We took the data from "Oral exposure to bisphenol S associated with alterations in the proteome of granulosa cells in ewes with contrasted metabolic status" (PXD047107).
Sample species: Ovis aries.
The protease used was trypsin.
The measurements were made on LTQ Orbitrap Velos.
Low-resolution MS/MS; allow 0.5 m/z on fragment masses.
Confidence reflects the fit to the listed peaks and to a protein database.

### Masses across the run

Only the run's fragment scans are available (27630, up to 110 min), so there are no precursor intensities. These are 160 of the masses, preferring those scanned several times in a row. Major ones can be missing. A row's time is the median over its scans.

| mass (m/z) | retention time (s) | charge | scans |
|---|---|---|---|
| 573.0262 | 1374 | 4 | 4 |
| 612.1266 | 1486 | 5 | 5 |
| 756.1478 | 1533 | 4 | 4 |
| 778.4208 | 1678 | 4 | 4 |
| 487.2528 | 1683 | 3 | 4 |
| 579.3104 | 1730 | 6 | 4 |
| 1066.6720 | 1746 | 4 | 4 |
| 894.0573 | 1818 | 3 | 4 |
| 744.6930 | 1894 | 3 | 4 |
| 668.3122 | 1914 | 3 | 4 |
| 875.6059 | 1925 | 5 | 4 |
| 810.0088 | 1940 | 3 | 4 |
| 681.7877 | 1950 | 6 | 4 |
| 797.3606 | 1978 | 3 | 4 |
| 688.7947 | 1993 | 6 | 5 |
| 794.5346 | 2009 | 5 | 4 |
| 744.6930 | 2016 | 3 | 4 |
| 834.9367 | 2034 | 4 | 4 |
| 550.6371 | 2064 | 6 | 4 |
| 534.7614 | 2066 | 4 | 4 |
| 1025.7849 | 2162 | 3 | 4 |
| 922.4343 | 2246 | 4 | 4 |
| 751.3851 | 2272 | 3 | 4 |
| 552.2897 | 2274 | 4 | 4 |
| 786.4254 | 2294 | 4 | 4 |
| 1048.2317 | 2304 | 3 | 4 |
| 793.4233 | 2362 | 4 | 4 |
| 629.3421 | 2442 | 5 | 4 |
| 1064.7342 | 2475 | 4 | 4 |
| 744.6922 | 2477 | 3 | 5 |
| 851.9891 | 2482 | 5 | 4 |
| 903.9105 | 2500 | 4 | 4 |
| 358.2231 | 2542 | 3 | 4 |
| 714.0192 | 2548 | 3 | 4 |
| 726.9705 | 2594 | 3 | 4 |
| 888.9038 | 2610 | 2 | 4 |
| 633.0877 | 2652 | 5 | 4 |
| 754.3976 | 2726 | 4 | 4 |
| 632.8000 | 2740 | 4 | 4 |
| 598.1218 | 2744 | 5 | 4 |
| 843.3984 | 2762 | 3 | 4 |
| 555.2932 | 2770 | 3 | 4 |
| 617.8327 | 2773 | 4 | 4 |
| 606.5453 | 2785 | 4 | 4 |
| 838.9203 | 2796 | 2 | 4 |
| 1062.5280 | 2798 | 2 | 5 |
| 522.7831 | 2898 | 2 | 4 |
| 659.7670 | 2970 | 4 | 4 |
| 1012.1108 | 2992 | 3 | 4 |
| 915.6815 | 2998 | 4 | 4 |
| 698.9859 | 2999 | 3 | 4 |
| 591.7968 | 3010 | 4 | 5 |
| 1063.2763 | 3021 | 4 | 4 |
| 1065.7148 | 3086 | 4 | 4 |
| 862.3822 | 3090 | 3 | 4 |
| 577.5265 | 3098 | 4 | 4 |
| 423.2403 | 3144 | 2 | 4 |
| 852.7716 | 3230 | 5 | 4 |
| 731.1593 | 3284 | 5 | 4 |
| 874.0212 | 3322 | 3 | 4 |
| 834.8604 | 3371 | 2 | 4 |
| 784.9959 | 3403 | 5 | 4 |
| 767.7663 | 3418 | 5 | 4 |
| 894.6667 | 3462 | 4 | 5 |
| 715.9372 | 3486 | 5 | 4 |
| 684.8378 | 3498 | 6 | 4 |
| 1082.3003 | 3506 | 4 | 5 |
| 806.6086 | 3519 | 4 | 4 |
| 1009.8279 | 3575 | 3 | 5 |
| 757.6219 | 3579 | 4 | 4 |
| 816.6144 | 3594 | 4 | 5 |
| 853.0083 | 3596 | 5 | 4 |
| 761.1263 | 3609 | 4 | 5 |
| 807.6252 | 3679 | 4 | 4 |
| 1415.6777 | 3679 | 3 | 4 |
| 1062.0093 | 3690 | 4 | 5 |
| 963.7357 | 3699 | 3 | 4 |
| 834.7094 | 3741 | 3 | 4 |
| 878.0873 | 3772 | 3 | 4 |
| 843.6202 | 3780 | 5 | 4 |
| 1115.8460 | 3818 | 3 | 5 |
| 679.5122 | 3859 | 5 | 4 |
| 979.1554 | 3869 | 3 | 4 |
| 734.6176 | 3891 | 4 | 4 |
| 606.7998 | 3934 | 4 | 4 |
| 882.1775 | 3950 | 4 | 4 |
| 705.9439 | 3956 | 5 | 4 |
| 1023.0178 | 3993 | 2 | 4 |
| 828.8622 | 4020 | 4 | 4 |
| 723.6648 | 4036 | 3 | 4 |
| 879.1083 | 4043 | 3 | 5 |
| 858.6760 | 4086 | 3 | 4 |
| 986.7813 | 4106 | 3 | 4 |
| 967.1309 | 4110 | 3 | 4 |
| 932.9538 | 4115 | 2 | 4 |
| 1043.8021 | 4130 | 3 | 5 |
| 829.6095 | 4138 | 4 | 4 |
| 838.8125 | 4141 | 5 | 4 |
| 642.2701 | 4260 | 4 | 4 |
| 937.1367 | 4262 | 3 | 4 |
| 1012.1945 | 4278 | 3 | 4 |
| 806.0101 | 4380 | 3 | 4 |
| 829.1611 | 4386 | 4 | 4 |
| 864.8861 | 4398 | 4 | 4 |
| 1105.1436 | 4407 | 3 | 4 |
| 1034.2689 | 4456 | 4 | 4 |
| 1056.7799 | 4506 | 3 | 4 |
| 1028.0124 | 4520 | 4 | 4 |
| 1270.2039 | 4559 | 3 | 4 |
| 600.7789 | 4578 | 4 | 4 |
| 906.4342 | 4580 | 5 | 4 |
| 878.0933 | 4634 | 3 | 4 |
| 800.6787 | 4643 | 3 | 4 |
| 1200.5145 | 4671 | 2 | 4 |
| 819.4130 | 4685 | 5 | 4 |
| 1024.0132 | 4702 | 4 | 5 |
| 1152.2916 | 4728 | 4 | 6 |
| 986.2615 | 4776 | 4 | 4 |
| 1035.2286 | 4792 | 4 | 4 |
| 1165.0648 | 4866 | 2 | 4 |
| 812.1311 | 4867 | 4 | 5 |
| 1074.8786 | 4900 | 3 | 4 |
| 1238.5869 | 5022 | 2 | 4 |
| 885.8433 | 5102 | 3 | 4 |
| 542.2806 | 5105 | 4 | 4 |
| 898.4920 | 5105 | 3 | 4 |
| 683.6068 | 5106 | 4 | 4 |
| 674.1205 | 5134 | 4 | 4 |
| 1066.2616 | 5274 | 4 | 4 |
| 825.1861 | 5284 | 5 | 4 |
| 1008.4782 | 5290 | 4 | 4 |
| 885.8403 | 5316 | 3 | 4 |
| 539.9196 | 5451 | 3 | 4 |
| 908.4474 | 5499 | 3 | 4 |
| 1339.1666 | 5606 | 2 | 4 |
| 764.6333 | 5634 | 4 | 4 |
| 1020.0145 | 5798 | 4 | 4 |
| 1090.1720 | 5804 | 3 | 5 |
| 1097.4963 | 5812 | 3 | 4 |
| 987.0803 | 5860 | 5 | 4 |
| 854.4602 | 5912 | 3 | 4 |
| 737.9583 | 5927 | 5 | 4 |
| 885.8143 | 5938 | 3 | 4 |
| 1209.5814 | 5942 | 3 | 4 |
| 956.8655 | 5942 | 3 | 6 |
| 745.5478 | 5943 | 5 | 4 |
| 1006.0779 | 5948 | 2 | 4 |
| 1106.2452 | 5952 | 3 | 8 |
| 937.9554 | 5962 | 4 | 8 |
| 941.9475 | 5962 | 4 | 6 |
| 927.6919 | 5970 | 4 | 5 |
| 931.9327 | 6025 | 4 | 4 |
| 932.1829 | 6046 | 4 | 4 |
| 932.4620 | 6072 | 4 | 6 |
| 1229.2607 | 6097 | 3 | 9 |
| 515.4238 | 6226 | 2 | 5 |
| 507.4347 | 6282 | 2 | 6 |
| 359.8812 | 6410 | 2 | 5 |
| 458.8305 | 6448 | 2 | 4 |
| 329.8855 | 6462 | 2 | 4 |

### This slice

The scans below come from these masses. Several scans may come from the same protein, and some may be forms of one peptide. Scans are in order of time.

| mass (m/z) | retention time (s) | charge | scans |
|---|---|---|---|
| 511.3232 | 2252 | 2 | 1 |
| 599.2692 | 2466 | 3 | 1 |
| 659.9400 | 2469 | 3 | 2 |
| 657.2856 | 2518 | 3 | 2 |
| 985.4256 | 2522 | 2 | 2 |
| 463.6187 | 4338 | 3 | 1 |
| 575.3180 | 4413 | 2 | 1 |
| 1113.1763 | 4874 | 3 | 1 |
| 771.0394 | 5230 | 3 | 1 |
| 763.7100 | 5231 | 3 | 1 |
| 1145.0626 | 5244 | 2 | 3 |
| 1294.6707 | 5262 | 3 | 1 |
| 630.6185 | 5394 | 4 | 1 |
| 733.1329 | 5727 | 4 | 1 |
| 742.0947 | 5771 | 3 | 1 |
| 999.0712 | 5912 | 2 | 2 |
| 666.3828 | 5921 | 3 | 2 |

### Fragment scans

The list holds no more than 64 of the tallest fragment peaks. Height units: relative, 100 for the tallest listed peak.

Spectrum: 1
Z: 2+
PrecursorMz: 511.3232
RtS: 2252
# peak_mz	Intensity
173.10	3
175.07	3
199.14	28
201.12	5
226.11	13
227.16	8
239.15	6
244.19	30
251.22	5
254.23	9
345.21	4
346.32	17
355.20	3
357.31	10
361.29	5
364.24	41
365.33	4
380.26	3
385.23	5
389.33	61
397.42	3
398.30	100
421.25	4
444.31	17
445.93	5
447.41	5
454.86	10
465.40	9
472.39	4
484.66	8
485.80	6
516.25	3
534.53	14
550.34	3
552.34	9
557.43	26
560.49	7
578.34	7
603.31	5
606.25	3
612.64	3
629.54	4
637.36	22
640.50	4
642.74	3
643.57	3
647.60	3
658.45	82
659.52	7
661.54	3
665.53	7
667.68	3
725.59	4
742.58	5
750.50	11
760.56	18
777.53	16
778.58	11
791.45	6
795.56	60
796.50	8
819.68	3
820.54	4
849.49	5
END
Ion assignments:
| m/z | ion |
|---|---|
| 244.19 | y2 +PK |
| 357.31 | y3 +L |
| 444.31 | y4 +S |
| 557.43 | y5 +L |
| 658.45 | y6 +T |
| 795.56 | y7 +H |
| 398.30 | y7^2+ |
| 454.86 | y8^2+ +I |
| 364.24 | b3 +LIH |
| 465.40 | b4 +T |
| 578.34 | b5 +L |
| 665.53 | b6 +S |
| 226.11 | y2-H2O |
| 640.50 | y6-H2O |
| 777.53 | y7-H2O |
| 346.32 | b3-H2O |
| 447.41 | b4-H2O |
| 560.49 | b5-H2O |
| 760.56 | b7-H2O |
| 199.14 | a2 |
| 750.50 | a7 |
| 365.33 | b3 isotope |
| 659.52 | y6 isotope |
| 796.50 | y7 isotope |
Matches: {"LIHTLSLPK": 0.99}
From: Uncharacterized protein (LOC101111083, A0AC11BDC5)

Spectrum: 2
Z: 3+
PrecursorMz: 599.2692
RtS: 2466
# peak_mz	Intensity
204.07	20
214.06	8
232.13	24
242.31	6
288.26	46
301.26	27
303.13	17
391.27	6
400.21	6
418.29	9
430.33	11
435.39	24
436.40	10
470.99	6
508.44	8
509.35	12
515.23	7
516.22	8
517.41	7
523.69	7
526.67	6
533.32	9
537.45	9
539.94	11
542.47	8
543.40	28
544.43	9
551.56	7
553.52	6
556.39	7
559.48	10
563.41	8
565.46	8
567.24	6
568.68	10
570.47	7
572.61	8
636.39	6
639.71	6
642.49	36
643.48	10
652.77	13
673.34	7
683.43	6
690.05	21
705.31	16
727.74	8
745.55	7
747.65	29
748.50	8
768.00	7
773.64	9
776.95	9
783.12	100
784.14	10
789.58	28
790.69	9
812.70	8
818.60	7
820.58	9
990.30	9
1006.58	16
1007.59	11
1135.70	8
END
Ion assignments:
| m/z | ion |
|---|---|
| 301.26 | y3 +GPK |
| 430.33 | y4 +E |
| 543.40 | y5 +L |
| 642.49 | y6 +V |
| 789.58 | y7 +F |
| 1006.58 | y9 +GC(+57.02) |
| 1135.70 | y10 +E |
| 690.05 | y12^2+ +DK |
| 747.65 | y13^2+ +D |
| 783.12 | y14^2+ +A |
| 818.60 | y15^2+ +A |
| 232.13 | b2 +C(+57.02)A |
| 303.13 | b3 +A |
| 418.29 | b4 +D |
| 533.32 | b5 +D |
| 776.95 | b14^2+ |
| 559.48 | y10-H2O^2+ |
| 214.06 | b2-H2O |
| 400.21 | b4-H2O |
| 515.23 | b5-H2O |
| 768.00 | b14-H2O^2+ |
| 204.07 | a2 |
| 568.68 | y10^2+ or b10-H2O^2+ |
| 544.43 | y5 isotope |
| 643.48 | y6 isotope |
| 790.69 | y7 isotope |
| 1007.59 | y9 isotope |
Matches: {"C(+57.02)AADDKEGC(+57.02)FVLEGPK": 0.99}
From: Albumin (ALB, P14639)

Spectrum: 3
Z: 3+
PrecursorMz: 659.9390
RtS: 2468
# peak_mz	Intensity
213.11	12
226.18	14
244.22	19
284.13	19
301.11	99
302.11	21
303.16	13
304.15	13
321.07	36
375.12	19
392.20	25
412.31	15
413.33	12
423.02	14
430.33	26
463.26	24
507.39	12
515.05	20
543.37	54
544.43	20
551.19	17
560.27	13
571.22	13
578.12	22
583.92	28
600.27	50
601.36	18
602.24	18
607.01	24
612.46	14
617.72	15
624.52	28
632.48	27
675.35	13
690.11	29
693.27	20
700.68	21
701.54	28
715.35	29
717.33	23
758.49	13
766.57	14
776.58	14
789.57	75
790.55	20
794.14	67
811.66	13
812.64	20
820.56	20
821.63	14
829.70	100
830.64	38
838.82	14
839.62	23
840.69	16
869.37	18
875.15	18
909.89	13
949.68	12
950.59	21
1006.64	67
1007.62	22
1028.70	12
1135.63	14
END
Ion assignments:
| m/z | ion |
|---|---|
| 244.22 | y2 +PK |
| 301.11 | y3 +G |
| 811.66 | y7 |
| 1028.70 | y9 +GC(+57.02) |
| 515.05 | y9^2+ |
| 758.49 | y13^2+ |
| 794.14 | y14^2+ +A |
| 829.70 | y15^2+ +A |
| 321.07 | b2 +C(+57.02)C(+57.02) |
| 392.20 | b3 +A |
| 463.26 | b4 +A |
| 578.12 | b5 +D |
| 693.27 | b6 +D |
| 950.59 | b8 +KE |
| 839.62 | b14^2+ |
| 560.27 | b5-H2O |
| 675.35 | b6-H2O |
Matches: {"C(+57.02)C(+57.02)AADDKEGC(+57.02)FVLEGPK, carrying a sodium ion in place of a proton (+21.982 Da) at an undetermined site": 0.90}
From: Albumin (ALB, P14639)

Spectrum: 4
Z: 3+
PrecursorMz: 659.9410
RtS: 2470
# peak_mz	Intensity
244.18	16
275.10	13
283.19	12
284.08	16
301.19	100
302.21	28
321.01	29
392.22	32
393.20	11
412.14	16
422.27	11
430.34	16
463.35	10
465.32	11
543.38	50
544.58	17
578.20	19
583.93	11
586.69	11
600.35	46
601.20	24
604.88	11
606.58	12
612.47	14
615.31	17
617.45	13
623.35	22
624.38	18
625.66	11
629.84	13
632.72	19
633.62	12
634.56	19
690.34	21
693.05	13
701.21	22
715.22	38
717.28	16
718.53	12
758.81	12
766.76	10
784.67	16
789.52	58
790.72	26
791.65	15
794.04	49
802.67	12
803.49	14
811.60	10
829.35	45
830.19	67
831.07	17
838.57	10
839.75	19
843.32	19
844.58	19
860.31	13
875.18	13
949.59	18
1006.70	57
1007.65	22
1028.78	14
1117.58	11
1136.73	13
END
Same precursor as scan 3 and at about the same time. A modification may sit on another residue here, which would move the fragments between the two sites. Recurring here: scan 3's b2, b3, b5, y2, y3, y14^2+ and y15^2+.
Ion assignments:
| m/z | ion |
|---|---|
| 244.18 | y2 +PK |
| 301.19 | y3 +G |
| 430.34 | y4 +E |
| 543.38 | y5 +L |
| 789.52 | y7 +FV |
| 949.59 | y8 +C(+57.02) |
| 1006.70 | y9 +G |
| 701.21 | y12^2+ +D(+21.98)KE |
| 794.04 | y14^2+ +AD |
| 829.35 | y15^2+ +A |
| 321.01 | b2 +C(+57.02)C(+57.02) |
| 392.22 | b3 +A |
| 578.20 | b5 +AD |
| 715.22 | b6 +D(+21.98) |
| 843.32 | b7 +K |
| 718.53 | b12^2+ |
| 283.19 | y3-H2O |
| 422.27 | b7^2+ or y11^3+ |
| 393.20 | b3 isotope |
| 544.58 | y5 isotope |
| 1007.65 | y9 isotope |
Matches: {"C(+57.02)C(+57.02)AADDKEGC(+57.02)FVLEGPK and a sodium ion in place of a proton (+21.982 Da), position not fixed by the fragments": 0.90}
From: Albumin (ALB, P14639)

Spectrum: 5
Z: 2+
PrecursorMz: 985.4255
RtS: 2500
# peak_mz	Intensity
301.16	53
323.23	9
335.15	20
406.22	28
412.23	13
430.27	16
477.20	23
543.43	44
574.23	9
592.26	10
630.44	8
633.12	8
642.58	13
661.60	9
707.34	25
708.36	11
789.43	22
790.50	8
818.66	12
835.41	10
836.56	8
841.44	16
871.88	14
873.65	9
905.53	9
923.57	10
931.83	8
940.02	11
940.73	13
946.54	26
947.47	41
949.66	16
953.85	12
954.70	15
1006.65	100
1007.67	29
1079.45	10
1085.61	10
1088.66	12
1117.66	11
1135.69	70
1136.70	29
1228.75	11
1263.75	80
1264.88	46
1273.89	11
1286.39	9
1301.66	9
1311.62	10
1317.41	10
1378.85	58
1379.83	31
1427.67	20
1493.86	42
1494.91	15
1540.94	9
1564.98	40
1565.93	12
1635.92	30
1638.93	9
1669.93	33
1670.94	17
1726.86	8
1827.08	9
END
Against scan 4, the neutral mass is about 7.96 Da lighter. Shared peaks include scan 4's y3, y4, y5, y7, y8 and y9. Shifted by that mass: scan 4's b6 to 707.34, b7 to 835.41.
Ion assignments:
| m/z | ion |
|---|---|
| 301.16 | y3 +GPK |
| 430.27 | y4 +E |
| 543.43 | y5 +L |
| 642.58 | y6 +V |
| 789.43 | y7 +F |
| 949.66 | y8 +C(+57.02) |
| 1006.65 | y9 +G |
| 1135.69 | y10 +E |
| 1263.75 | y11 +K |
| 1378.85 | y12 +D |
| 1493.86 | y13 +D |
| 1564.98 | y14 +A |
| 1635.92 | y15 +A |
| 818.66 | y15^2+ |
| 335.15 | b2 +C(+71.04)C(+57.02) |
| 406.22 | b3 +A |
| 477.20 | b4 +A |
| 592.26 | b5 +D |
| 707.34 | b6 +D |
| 835.41 | b7 +K |
| 1427.67 | b12 |
| 1669.93 | b14 +LE |
| 1726.86 | b15 +G |
| 1117.66 | y10-H2O |
| 574.23 | b5-H2O |
| 946.54 | b8-H2O |
| 947.47 | b8-NH3 |
| 1311.62 | b11-NH3 |
| 708.36 | b6 isotope |
| 790.50 | y7 isotope |
| 1007.67 | y9 isotope |
| 1136.70 | y10 isotope |
| 1264.88 | y11 isotope |
| 1379.83 | y12 isotope |
| 1494.91 | y13 isotope |
| 1565.93 | y14 isotope |
| 1670.94 | b14 isotope |
Matches: {"C(+71.04)C(+57.02)AADDKEGC(+57.02)FVLEGPK": 0.90}
From: Albumin (ALB, P14639)

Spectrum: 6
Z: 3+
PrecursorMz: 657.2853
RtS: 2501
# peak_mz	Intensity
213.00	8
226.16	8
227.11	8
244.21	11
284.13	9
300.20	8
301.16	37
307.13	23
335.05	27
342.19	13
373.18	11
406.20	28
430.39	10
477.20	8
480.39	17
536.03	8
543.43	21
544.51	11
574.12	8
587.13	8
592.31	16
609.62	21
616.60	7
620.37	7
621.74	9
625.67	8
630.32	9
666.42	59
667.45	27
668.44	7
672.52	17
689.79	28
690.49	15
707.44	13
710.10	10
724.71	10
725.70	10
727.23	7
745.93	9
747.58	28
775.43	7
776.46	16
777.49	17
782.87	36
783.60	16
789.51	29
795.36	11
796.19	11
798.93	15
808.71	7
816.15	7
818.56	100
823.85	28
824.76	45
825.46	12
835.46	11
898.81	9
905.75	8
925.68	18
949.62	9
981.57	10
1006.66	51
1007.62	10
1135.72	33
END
Same neutral mass as scan 5, at another charge and at about the same time. Shared peaks include scan 5's y3, y4, y5, y7, y8, y9, y10 and y15^2+.
Ion assignments:
| m/z | ion |
|---|---|
| 244.21 | y2 +PK |
| 301.16 | y3 +G |
| 430.39 | y4 +E |
| 543.43 | y5 +L |
| 789.51 | y7 +FV |
| 949.62 | y8 +C(+57.02) |
| 1006.66 | y9 +G |
| 1135.72 | y10 +E |
| 689.79 | y12^2+ +DK |
| 747.58 | y13^2+ +D |
| 782.87 | y14^2+ +A |
| 818.56 | y15^2+ +A |
| 898.81 | y16^2+ +C(+57.02) |
| 335.05 | b2 +C(+71.04)C(+57.02) |
| 406.20 | b3 +A |
| 477.20 | b4 +A |
| 592.31 | b5 +D |
| 707.44 | b6 +D |
| 226.16 | y2-H2O |
| 574.12 | b5-H2O |
| 307.13 | a2 |
| 835.46 | b7 or b14^2+ |
| 1007.62 | y9 isotope |
Matches: {"C(+71.04)C(+57.02)AADDKEGC(+57.02)FVLEGPK": 0.90}
From: Albumin (ALB, P14639)

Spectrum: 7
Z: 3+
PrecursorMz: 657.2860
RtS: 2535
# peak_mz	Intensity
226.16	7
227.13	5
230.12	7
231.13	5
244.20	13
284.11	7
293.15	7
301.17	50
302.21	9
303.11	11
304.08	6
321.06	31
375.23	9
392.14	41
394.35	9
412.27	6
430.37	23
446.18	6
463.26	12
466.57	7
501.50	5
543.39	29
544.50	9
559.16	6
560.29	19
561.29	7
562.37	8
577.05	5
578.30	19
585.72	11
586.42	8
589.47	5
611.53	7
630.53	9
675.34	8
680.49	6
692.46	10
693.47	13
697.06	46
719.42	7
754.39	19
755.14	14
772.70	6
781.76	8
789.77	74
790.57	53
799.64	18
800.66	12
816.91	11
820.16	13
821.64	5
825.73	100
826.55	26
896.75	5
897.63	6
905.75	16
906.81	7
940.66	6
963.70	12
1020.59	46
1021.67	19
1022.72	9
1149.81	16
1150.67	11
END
The same neutral mass as scan 5, at another charge. A modification may sit on another residue here, which would move the fragments between the two sites. The peaks in common include scan 5's y3, y4 and y5.
Ion assignments:
| m/z | ion |
|---|---|
| 244.20 | y2 +PK |
| 301.17 | y3 +G |
| 430.37 | y4 +E |
| 543.39 | y5 +L |
| 963.70 | y8 +C(+71.04)FV |
| 1020.59 | y9 +G |
| 1149.81 | y10 +E |
| 697.06 | y12^2+ +DK |
| 754.39 | y13^2+ +D |
| 825.73 | y15^2+ +AA |
| 905.75 | y16^2+ +C(+57.02) |
| 321.06 | b2 +C(+57.02)C(+57.02) |
| 392.14 | b3 +A |
| 463.26 | b4 +A |
| 578.30 | b5 +D |
| 693.47 | b6 +D |
| 226.16 | y2-H2O |
| 412.27 | y4-H2O |
| 630.53 | y11-H2O^2+ |
| 303.11 | b2-H2O |
| 560.29 | b5-H2O |
| 675.34 | b6-H2O |
| 293.15 | a2 |
| 789.77 | y7 or y14^2+ |
| 544.50 | y5 isotope |
| 561.29 | b5-H2O isotope |
| 1021.67 | y9 isotope |
| 1150.67 | y10 isotope |
Matches: {"C(+57.02)C(+57.02)AADDKEGC(+71.04)FVLEGPK": 0.70, "another sequence or form": 0.30}
From: Albumin (ALB, P14639), if the peptide is right

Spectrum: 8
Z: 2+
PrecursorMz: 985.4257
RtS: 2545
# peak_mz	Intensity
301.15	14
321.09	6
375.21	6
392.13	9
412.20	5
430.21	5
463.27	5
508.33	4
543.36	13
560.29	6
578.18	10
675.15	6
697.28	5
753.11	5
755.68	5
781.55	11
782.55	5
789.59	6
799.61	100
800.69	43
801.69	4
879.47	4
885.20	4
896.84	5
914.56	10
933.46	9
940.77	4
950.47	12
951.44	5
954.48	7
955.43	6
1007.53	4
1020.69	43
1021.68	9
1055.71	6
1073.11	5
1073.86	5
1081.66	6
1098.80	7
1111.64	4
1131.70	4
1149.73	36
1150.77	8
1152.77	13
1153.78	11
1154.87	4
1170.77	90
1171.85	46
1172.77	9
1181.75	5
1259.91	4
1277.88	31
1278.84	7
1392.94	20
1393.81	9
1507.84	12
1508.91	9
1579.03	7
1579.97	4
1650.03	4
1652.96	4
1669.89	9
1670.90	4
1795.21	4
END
Same precursor as scan 5. A modification may sit on another residue here, which would move the fragments between the two sites. Shared peaks include that scan's b14, y3, y4, y5 and y7.
Ion assignments:
| m/z | ion |
|---|---|
| 301.15 | y3 +GPK |
| 430.21 | y4 +E |
| 543.36 | y5 +L |
| 789.59 | y7 +FV |
| 1020.69 | y9 +GC(+71.04) |
| 1149.73 | y10 +E |
| 1277.88 | y11 +K |
| 1392.94 | y12 +D |
| 1507.84 | y13 +D |
| 1579.03 | y14 +A |
| 1650.03 | y15 +A |
| 321.09 | b2 +C(+57.02)C(+57.02) |
| 392.13 | b3 +A |
| 463.27 | b4 +A |
| 578.18 | b5 +D |
| 950.47 | b8 +DKE |
| 1007.53 | b9 +G |
| 1181.75 | b10 +C(+71.04) |
| 1669.89 | b14 |
| 412.20 | y4-H2O |
| 1131.70 | y10-H2O |
| 1259.91 | y11-H2O |
| 375.21 | b3-NH3 |
| 560.29 | b5-H2O |
| 675.15 | b6-H2O |
| 933.46 | b8-NH3 |
| 1652.96 | b14-NH3 |
| 951.44 | b8 isotope |
| 1021.68 | y9 isotope |
| 1150.77 | y10 isotope |
| 1278.84 | y11 isotope |
| 1393.81 | y12 isotope |
| 1508.91 | y13 isotope |
| 1579.97 | y14 isotope |
| 1670.90 | b14 isotope |
Matches: {"C(+57.02)C(+57.02)AADDKEGC(+71.04)FVLEGPK": 0.90}
From: Albumin (ALB, P14639)

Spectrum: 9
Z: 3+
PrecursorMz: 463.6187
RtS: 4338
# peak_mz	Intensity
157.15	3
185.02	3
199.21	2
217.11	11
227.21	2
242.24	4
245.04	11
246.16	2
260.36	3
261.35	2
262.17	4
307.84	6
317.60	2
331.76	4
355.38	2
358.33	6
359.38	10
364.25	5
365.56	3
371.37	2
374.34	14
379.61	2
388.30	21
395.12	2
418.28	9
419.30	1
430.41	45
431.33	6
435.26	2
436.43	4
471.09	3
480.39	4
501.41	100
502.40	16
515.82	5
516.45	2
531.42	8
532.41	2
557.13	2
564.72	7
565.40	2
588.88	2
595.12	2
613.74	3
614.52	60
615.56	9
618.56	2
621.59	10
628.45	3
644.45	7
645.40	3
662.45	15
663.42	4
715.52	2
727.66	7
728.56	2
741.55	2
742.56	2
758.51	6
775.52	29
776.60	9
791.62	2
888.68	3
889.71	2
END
Ion assignments:
| m/z | ion |
|---|---|
| 260.36 | y2 +LK |
| 359.38 | y3 +V |
| 430.41 | y4 +A |
| 501.41 | y5 +A |
| 614.52 | y6 +I |
| 307.84 | y6^2+ |
| 727.66 | y7 +L |
| 364.25 | y7^2+ |
| 621.59 | y11^2+ |
| 262.17 | b2 +FN |
| 418.28 | b3 +R |
| 662.45 | b5 +PF |
| 331.76 | b5^2+ |
| 775.52 | b6 +L |
| 388.30 | b6^2+ |
| 888.68 | b7 +I |
| 480.39 | b8^2+ +A |
| 515.82 | b9^2+ +A |
| 565.40 | b10^2+ +V |
| 242.24 | y2-H2O |
| 644.45 | b5-H2O |
| 758.51 | b6-NH3 |
| 419.30 | b3 isotope |
| 431.33 | y4 isotope |
| 502.40 | y5 isotope |
| 615.56 | y6 isotope |
| 663.42 | b5 isotope |
| 728.56 | y7 isotope |
| 776.60 | b6 isotope |
| 889.71 | b7 isotope |
Matches: {"FNRPFLIAAVLK": 0.99}
From: Uncharacterized protein (LOC101111083, A0AC11BDC5)

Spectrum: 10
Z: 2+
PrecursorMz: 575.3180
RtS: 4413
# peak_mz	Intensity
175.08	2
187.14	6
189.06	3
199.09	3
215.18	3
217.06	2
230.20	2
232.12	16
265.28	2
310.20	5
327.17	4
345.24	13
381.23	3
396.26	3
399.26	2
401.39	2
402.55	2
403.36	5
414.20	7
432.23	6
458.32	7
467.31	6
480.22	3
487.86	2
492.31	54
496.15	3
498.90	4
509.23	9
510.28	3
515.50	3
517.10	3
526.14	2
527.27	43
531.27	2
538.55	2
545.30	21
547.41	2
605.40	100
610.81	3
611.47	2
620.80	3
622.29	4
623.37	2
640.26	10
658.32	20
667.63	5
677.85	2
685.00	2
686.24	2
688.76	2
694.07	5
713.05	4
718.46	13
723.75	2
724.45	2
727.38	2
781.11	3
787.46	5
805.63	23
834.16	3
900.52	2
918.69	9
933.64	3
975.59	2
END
Ion assignments:
| m/z | ion |
|---|---|
| 175.08 | y1 +R |
| 232.12 | y2 +G |
| 492.31 | y4 +FL |
| 605.40 | y5 +I |
| 718.46 | y6 +I |
| 805.63 | y7 +S |
| 933.64 | y8 +Q |
| 467.31 | y8^2+ |
| 217.06 | b2 +DT |
| 432.23 | b4 +QS |
| 545.30 | b5 +I |
| 658.32 | b6 +I |
| 918.69 | b8 +FL |
| 975.59 | b9 +G |
| 215.18 | y2-NH3 |
| 199.09 | b2-H2O |
| 327.17 | b3-H2O |
| 414.20 | b4-H2O |
| 527.27 | b5-H2O |
| 640.26 | b6-H2O |
| 900.52 | b8-H2O |
| 189.06 | a2 |
| 345.24 | y3 or b3 |
Matches: {"DTQSIIFLGR": 0.99}
From: Uncharacterized protein (LOC101111083, A0AC11BDC5)

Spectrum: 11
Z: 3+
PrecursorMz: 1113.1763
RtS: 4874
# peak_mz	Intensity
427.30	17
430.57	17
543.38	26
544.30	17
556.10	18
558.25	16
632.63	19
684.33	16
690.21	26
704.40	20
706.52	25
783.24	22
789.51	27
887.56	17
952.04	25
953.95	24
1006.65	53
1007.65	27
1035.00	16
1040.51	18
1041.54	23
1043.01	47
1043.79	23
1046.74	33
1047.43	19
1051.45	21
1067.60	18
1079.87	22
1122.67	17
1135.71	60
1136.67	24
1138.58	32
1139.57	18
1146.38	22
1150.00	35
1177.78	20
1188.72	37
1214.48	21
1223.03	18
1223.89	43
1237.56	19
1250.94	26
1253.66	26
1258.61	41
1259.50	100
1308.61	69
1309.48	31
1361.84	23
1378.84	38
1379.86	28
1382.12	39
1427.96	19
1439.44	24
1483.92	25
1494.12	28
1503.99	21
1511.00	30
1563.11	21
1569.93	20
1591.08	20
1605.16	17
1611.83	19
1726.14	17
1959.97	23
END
Ion assignments:
| m/z | ion |
|---|---|
| 430.57 | y4 |
| 543.38 | y5 +L |
| 789.51 | y7 +FV |
| 1006.65 | y9 +GC(+57.02) |
| 1135.71 | y10 +E |
| 632.63 | y11^2+ +K |
| 1378.84 | y12 +D |
| 690.21 | y12^2+ |
| 783.24 | y14^2+ +AD |
| 1150.00 | y20^2+ |
| 1223.03 | y21^2+ +F |
| 1258.61 | y22^2+ +A |
| 1382.12 | y24^2+ +FV |
| 1138.58 | b10 |
| 1253.66 | b11 +D |
| 1361.84 | y12-NH3 |
| 704.40 | b6-H2O |
| 1007.65 | y9 isotope |
| 1136.67 | y10 isotope |
| 1139.57 | b10 isotope |
| 1379.86 | y12 isotope |
Matches: {"TVMENFVAFVDKC(+57.02)C(+57.02)AADDKEGC(+57.02)FVLEGPK with an M+1 precursor": 0.20, "TVMEN(+0.98)FVAFVDKC(+57.02)C(+57.02)AADDKEGC(+57.02)FVLEGPK": 0.05, "another sequence or form": 0.75}
Deamidation and a 13C precursor both add about 1 Da.
From: Albumin (ALB, P14639), if the peptide is right

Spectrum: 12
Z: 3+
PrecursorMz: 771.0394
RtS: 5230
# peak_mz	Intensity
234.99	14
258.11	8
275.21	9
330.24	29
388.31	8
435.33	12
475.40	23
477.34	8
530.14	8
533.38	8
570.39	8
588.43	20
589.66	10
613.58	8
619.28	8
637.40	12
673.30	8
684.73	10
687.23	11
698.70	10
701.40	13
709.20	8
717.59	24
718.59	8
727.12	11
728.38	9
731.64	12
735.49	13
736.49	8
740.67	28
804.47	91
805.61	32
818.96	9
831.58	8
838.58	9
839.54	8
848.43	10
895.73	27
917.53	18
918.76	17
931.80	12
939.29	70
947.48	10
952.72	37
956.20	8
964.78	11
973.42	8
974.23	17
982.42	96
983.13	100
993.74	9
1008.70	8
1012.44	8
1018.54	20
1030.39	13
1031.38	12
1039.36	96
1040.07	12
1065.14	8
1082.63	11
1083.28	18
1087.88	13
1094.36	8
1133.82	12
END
Ion assignments:
| m/z | ion |
|---|---|
| 275.21 | y2 +QK |
| 388.31 | y3 +I |
| 475.40 | y4 +S |
| 588.43 | y5 +L |
| 717.59 | y6 +E |
| 804.47 | y7 +S |
| 917.53 | y8 +L |
| 1018.54 | y9 +T |
| 1133.82 | y10 +D |
| 895.73 | y15^2+ |
| 939.29 | y16^2+ +S |
| 982.42 | y17^2+ +S |
| 1039.36 | y18^2+ +I |
| 1082.63 | y19^2+ +S |
| 234.99 | b2 +FS |
| 435.33 | b4 +IS |
| 637.40 | b6 +SD |
| 1083.28 | b19^2+ |
| 570.39 | y5-H2O |
| 973.42 | y17-H2O^2+ |
| 330.24 | b3-H2O |
| 619.28 | b6-H2O |
| 718.59 | y6 isotope |
| 805.61 | y7 isotope |
Matches: {"FSISSDYNLEDTLSELSIQK, carrying a sodium ion in place of a proton (+21.982 Da) at an undetermined site": 0.90}
From: Uncharacterized protein (LOC101111083, A0AC11BDC5)

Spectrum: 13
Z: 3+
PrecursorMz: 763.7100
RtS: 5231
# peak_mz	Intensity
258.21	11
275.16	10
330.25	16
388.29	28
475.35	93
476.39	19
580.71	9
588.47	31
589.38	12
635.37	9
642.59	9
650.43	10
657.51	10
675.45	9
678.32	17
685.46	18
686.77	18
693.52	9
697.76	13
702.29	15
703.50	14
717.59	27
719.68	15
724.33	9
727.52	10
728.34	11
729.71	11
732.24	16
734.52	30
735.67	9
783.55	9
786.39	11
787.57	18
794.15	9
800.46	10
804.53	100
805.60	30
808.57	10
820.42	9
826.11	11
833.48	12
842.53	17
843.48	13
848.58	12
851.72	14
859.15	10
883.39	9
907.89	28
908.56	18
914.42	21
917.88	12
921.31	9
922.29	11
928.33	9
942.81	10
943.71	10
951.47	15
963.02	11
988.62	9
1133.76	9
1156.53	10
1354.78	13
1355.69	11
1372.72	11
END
Compared with scan 12, the neutral mass is about 21.99 Da lighter. The peaks in common include scan 12's y2, y3, y4, y5, y6, y7 and y10. Shifted by that mass, divided by the ion's charge: scan 12's y16^2+ to 928.33.
Ion assignments:
| m/z | ion |
|---|---|
| 275.16 | y2 +QK |
| 388.29 | y3 +I |
| 475.35 | y4 +S |
| 588.47 | y5 +L |
| 717.59 | y6 +E |
| 804.53 | y7 +S |
| 1133.76 | y10 +DTL |
| 928.33 | y16^2+ |
| 800.46 | b7 |
| 914.42 | b8 +N |
| 1156.53 | b10 +LE |
| 1372.72 | b12 +DT |
| 686.77 | b12^2+ |
| 851.72 | b15^2+ +LSE |
| 907.89 | b16^2+ +L |
| 951.47 | b17^2+ +S |
| 258.21 | y2-NH3 |
| 330.25 | b3-H2O |
| 734.52 | b13-H2O^2+ |
| 842.53 | b15-H2O^2+ |
| 476.39 | y4 isotope |
| 589.38 | y5 isotope |
| 805.60 | y7 isotope |
Matches: {"FSISSDYNLEDTLSELSIQK": 0.99}
From: Uncharacterized protein (LOC101111083, A0AC11BDC5)

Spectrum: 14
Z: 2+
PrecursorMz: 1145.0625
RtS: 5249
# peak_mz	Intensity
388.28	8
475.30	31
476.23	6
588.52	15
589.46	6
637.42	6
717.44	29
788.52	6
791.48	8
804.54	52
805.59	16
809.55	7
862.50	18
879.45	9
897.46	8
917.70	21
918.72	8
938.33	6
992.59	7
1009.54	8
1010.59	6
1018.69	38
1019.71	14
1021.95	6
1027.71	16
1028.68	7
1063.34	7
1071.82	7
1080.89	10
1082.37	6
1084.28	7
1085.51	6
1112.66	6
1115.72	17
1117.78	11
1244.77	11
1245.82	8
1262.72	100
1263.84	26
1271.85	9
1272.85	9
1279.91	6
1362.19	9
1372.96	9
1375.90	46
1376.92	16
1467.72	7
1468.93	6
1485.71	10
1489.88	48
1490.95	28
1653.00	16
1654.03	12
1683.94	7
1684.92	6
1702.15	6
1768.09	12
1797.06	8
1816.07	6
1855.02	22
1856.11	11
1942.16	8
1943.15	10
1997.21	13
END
Same neutral mass as scan 13, in a different charge state and at about the same time. Recurring here: that scan's y3, y4, y5, y6 and y7.
Ion assignments:
| m/z | ion |
|---|---|
| 388.28 | y3 +IQK |
| 475.30 | y4 +S |
| 588.52 | y5 +L |
| 717.44 | y6 +E |
| 804.54 | y7 +S |
| 917.70 | y8 +L |
| 1018.69 | y9 +T |
| 1262.72 | y11 +ED |
| 1375.90 | y12 +L |
| 1489.88 | y13 +N |
| 1653.00 | y14 +Y |
| 1768.09 | y15 +D |
| 1855.02 | y16 +S |
| 1942.16 | y17 +S |
| 1071.82 | y19^2+ +SI |
| 637.42 | b6 |
| 1027.71 | b9 +YNL |
| 1271.85 | b11 +ED |
| 1485.71 | b13 +TL |
| 1115.72 | y10-H2O |
| 1244.77 | y11-H2O |
| 897.46 | b8-NH3 |
| 1009.54 | b9-H2O |
| 1467.72 | b13-H2O |
| 1683.94 | b15-H2O |
| 1797.06 | b16-H2O |
| 476.23 | y4 isotope |
| 589.46 | y5 isotope |
| 805.59 | y7 isotope |
| 918.72 | y8 isotope |
| 1019.71 | y9 isotope |
| 1028.68 | b9 isotope |
| 1263.84 | y11 isotope |
| 1272.85 | b11 isotope |
| 1376.92 | y12 isotope |
| 1490.95 | y13 isotope |
| 1654.03 | y14 isotope |
| 1856.11 | y16 isotope |
| 1943.15 | y17 isotope |
Matches: {"FSISSDYNLEDTLSELSIQK": 0.99}
From: Uncharacterized protein (LOC101111083, A0AC11BDC5)

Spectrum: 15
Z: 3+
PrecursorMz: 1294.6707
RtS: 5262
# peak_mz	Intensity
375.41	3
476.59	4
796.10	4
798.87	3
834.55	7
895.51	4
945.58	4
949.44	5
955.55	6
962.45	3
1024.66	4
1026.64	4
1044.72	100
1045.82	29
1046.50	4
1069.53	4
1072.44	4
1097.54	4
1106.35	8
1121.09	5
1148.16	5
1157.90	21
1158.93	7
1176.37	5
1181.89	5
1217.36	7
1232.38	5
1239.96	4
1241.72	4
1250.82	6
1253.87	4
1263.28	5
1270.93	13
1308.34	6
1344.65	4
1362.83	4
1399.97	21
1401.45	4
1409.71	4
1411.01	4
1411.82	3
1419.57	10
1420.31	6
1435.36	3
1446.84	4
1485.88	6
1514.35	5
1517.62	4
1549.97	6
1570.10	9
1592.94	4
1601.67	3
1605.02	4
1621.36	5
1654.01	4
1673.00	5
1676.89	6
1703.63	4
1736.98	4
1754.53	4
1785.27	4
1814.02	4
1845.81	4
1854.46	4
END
Ion assignments:
| m/z | ion |
|---|---|
| 375.41 | y3 +TVR |
| 834.55 | y8 |
| 1044.72 | y10 +PI |
| 1157.90 | y11 +I |
| 1270.93 | y12 +I |
| 1399.97 | y13 +E |
| 1570.10 | y15 +GL |
| 1654.01 | b15 |
| 1241.72 | b25^2+ |
| 1362.83 | b27^2+ +EI |
| 1419.57 | b28^2+ +I |
| 1703.63 | b34^2+ |
| 1253.87 | y12-NH3 |
| 1024.66 | a10 |
| 1045.82 | y10 isotope |
| 1158.93 | y11 isotope |
Matches: {"VSQVVHSAMLDIDEEGTEGAAATGLEIIPISSLATTVR with an M+1 precursor": 0.85, "VSQ(+0.98)VVHSAMLDIDEEGTEGAAATGLEIIPISSLATTVR": 0.05}
Deamidation and a 13C precursor both add about 1 Da.
From: Uncharacterized protein (LOC101111083, A0AC11BDC5)

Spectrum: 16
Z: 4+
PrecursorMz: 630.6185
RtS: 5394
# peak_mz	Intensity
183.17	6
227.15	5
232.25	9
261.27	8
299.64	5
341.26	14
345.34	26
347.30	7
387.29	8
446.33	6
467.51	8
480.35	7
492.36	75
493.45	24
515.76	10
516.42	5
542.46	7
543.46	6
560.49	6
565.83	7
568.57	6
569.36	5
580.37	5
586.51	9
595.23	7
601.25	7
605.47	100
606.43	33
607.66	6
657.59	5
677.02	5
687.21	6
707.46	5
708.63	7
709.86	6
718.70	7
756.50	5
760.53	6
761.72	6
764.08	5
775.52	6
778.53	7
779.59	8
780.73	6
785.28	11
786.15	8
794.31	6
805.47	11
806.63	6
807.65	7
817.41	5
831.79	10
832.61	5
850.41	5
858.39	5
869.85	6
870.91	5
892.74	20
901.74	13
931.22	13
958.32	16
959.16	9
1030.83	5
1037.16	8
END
Against scan 10, this peptide measures about 1369.82 Da heavier. Shared peaks include scan 10's y2, y4, y5 and y7.
Ion assignments:
| m/z | ion |
|---|---|
| 232.25 | y2 +GR |
| 345.34 | y3 +L |
| 492.36 | y4 +F |
| 605.47 | y5 +I |
| 805.47 | y7 +SI |
| 775.52 | b6 |
| 480.35 | b8^2+ +IA |
| 901.74 | b16^2+ |
| 958.32 | b17^2+ +I |
| 785.28 | b14-H2O^2+ |
| 892.74 | b16-H2O^2+ |
| 493.45 | y4 isotope |
| 606.43 | y5 isotope |
| 806.63 | y7 isotope |
Matches: {"FNRPFLIAAVLKDTQSIIFLGR": 0.99}
From: Uncharacterized protein (LOC101111083, A0AC11BDC5)

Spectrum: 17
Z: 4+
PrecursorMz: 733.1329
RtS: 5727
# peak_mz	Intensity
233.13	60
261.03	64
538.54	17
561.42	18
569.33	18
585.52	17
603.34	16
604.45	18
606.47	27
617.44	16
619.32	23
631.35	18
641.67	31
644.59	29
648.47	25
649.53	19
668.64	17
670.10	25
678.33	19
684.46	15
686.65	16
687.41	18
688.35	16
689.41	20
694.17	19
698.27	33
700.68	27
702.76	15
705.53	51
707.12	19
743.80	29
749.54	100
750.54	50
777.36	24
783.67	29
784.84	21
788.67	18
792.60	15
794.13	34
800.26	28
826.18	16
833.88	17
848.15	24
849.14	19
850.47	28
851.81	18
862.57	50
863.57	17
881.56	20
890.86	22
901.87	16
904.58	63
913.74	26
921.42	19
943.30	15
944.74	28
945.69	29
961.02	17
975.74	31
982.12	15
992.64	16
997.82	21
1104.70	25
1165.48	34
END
Ion assignments:
| m/z | ion |
|---|---|
| 561.42 | y5 |
| 648.47 | y6 +S |
| 749.54 | y7 +T |
| 862.57 | y8 +L |
| 975.74 | y9 +L |
| 1104.70 | y10 +E |
| 538.54 | y14^3+ |
| 921.42 | y16^2+ +ND |
| 1165.48 | y20^2+ |
| 777.36 | y20^3+ |
| 261.03 | b2 +LF |
| 698.27 | b7 |
| 800.26 | b14^2+ |
| 913.74 | b16^2+ +VK |
| 904.58 | b16-H2O^2+ |
| 233.13 | a2 |
| 750.54 | y7 isotope |
| 863.57 | y8 isotope |
Matches: {"LFIGGLPNYLNDDQVKELLTSFGPLK, carrying a potassium ion in place of a proton (+37.956 Da) at an undetermined site": 0.90}
From: U2 small nuclear RNA auxiliary factor 2 (U2AF2, A0AC11E2M0)

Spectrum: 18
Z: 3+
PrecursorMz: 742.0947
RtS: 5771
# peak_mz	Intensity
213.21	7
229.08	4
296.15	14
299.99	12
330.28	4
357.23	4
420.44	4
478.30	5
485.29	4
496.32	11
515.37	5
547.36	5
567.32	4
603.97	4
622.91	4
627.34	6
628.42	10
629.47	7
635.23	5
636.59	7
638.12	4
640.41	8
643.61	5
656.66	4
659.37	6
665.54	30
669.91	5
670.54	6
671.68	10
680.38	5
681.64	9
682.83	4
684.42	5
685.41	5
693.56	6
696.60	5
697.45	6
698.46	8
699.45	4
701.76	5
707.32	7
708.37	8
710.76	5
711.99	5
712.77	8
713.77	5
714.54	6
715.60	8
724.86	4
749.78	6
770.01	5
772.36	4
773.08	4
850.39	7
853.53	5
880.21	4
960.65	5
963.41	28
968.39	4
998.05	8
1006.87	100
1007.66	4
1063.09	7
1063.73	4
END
Ion assignments:
| m/z | ion |
|---|---|
| 684.42 | y5 |
| 960.65 | y7 +YI |
| 693.56 | y11^2+ |
| 963.41 | y16^2+ |
| 1006.87 | y17^2+ +S |
| 671.68 | y17^3+ |
| 1063.09 | y18^2+ +L |
| 213.21 | b2 +VL |
| 299.99 | b3 +S |
| 627.34 | b6 +PET |
| 665.54 | y17-H2O^3+ |
| 708.37 | b7-H2O |
| 698.46 | a7 |
| 998.05 | y17-NH3^2+ or y17-H2O^2+ |
Matches: {"VLSPETVLVLVNYIYFKAR": 0.95}
From: Uncharacterized protein (LOC101111083, A0AC11BDC5)

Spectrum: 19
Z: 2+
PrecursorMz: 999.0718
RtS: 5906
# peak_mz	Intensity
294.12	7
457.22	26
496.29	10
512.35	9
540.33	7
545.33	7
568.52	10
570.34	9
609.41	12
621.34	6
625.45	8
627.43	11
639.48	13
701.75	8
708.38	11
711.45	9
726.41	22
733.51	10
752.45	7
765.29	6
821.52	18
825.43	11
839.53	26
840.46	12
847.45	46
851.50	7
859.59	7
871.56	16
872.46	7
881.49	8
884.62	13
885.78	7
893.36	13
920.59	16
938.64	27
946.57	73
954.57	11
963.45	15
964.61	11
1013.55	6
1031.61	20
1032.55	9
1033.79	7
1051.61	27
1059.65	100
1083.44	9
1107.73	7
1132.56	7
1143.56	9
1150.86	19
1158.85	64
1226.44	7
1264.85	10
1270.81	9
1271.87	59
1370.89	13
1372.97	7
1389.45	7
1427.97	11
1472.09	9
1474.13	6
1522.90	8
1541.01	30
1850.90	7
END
Relative to scan 18, the neutral mass is about 227.13 Da lighter. Recurring here: that scan's b6. Moved by the same mass, divided by the ion's charge: that scan's y5 to 457.22 (y3 here), y7 to 733.51 (y5 here), y17^2+ to 893.36 (y15^2+ here).
Ion assignments:
| m/z | ion |
|---|---|
| 294.12 | y2 +FK |
| 457.22 | y3 +Y |
| 570.34 | y4 +I |
| 733.51 | y5 +Y |
| 847.45 | y6 +N |
| 946.57 | y7 +V |
| 1059.65 | y8 +L |
| 1158.85 | y9 +V |
| 1271.87 | y10 +L |
| 1370.89 | y11 +V |
| 1472.09 | y12 +T |
| 893.36 | y15^2+ +SPE |
| 627.43 | b6 |
| 726.41 | b7 +V |
| 839.53 | b8 +L |
| 938.64 | b9 +V |
| 1051.61 | b10 +L |
| 1150.86 | b11 +V |
| 1264.85 | b12 +N |
| 1427.97 | b13 +Y |
| 1541.01 | b14 +I |
| 1850.90 | b16 +YF |
| 609.41 | b6-H2O |
| 708.38 | b7-H2O |
| 821.52 | b8-H2O |
| 920.59 | b9-H2O |
| 1522.90 | b14-H2O |
| 840.46 | b8 isotope |
Matches: {"VLSPETVLVLVNYIYFK": 0.99}
From: Uncharacterized protein (LOC101111083, A0AC11BDC5)

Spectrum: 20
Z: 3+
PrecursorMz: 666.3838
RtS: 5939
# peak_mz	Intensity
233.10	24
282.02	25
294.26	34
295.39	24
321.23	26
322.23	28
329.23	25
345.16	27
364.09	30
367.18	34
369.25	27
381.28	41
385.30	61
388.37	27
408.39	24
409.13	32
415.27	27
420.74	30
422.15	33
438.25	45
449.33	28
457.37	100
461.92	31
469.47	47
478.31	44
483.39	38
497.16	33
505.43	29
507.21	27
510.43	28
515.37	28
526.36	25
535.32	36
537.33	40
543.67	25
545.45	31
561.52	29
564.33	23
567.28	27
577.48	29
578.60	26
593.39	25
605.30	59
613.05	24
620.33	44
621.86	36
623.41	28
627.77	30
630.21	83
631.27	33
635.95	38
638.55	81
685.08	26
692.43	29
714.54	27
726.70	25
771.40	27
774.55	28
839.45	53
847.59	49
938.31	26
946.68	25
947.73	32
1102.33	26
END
The same neutral mass as scan 19, in a different charge state. Shared peaks include that scan's b8, y2, y3, y6 and y7.
Ion assignments:
| m/z | ion |
|---|---|
| 294.26 | y2 +FK |
| 457.37 | y3 +Y |
| 847.59 | y6 +NYI |
| 946.68 | y7 +V |
| 839.45 | b8 |
| 420.74 | b8^2+ |
| 714.54 | b13^2+ |
| 771.40 | b14^2+ +I |
| 526.36 | b5 or b10^2+ |
Matches: {"VLSPETVLVLVNYIYFK": 0.99}
From: Uncharacterized protein (LOC101111083, A0AC11BDC5)

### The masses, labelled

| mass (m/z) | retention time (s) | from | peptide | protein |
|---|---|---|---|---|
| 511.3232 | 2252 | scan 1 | LIHTLSLPK | Uncharacterized protein (A0AC11BDC5) |
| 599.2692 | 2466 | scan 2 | C(+57.02)AADDKEGC(+57.02)FVLEGPK | ALB |
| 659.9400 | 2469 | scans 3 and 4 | C(+57.02)C(+57.02)AADDKEGC(+57.02)FVLEGPK with a sodium ion in place of a proton (+21.982 Da); the site is not settled | ALB |
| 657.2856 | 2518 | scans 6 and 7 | C(+71.04)C(+57.02)AADDKEGC(+57.02)FVLEGPK | ALB |
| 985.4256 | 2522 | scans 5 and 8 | C(+71.04)C(+57.02)AADDKEGC(+57.02)FVLEGPK | ALB |
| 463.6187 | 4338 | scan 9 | FNRPFLIAAVLK | Uncharacterized protein (A0AC11BDC5) |
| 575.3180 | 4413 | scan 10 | DTQSIIFLGR | Uncharacterized protein (A0AC11BDC5) |
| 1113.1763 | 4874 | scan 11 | TVMENFVAFVDKC(+57.02)C(+57.02)AADDKEGC(+57.02)FVLEGPK with an M+1 precursor (only a guess) | ALB, if the peptide is right |
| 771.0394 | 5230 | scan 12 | FSISSDYNLEDTLSELSIQK plus a sodium ion in place of a proton (+21.982 Da), site not determined | Uncharacterized protein (A0AC11BDC5) |
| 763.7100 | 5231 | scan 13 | FSISSDYNLEDTLSELSIQK | Uncharacterized protein (A0AC11BDC5) |
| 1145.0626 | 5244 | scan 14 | FSISSDYNLEDTLSELSIQK | Uncharacterized protein (A0AC11BDC5) |
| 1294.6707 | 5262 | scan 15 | VSQVVHSAMLDIDEEGTEGAAATGLEIIPISSLATTVR with an M+1 precursor | Uncharacterized protein (A0AC11BDC5) |
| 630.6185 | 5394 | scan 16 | FNRPFLIAAVLKDTQSIIFLGR | Uncharacterized protein (A0AC11BDC5) |
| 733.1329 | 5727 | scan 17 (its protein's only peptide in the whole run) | LFIGGLPNYLNDDQVKELLTSFGPLK with a potassium ion in place of a proton (+37.956 Da) (unlocalised) | U2AF2 (rests on one peptide) |
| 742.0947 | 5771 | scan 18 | VLSPETVLVLVNYIYFKAR | Uncharacterized protein (A0AC11BDC5) |
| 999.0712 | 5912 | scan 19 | VLSPETVLVLVNYIYFK | Uncharacterized protein (A0AC11BDC5) |
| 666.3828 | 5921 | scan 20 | VLSPETVLVLVNYIYFK | Uncharacterized protein (A0AC11BDC5) |

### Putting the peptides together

- Scans 1, 9, 10, 12, 13, 14, 15, 16, 18, 19 and 20: 8 peptides of Uncharacterized protein (LOC101111083, A0AC11BDC5). These scans cover residues 195-213, 303-331 and 350-409 of its 416 residues.
- Scans 2, 3, 4, 5, 6 and 8: 2 peptides of Albumin (ALB, P14639). These scans cover residues 581-597 of its 607 residues. Scans 7 and 11 may belong here too.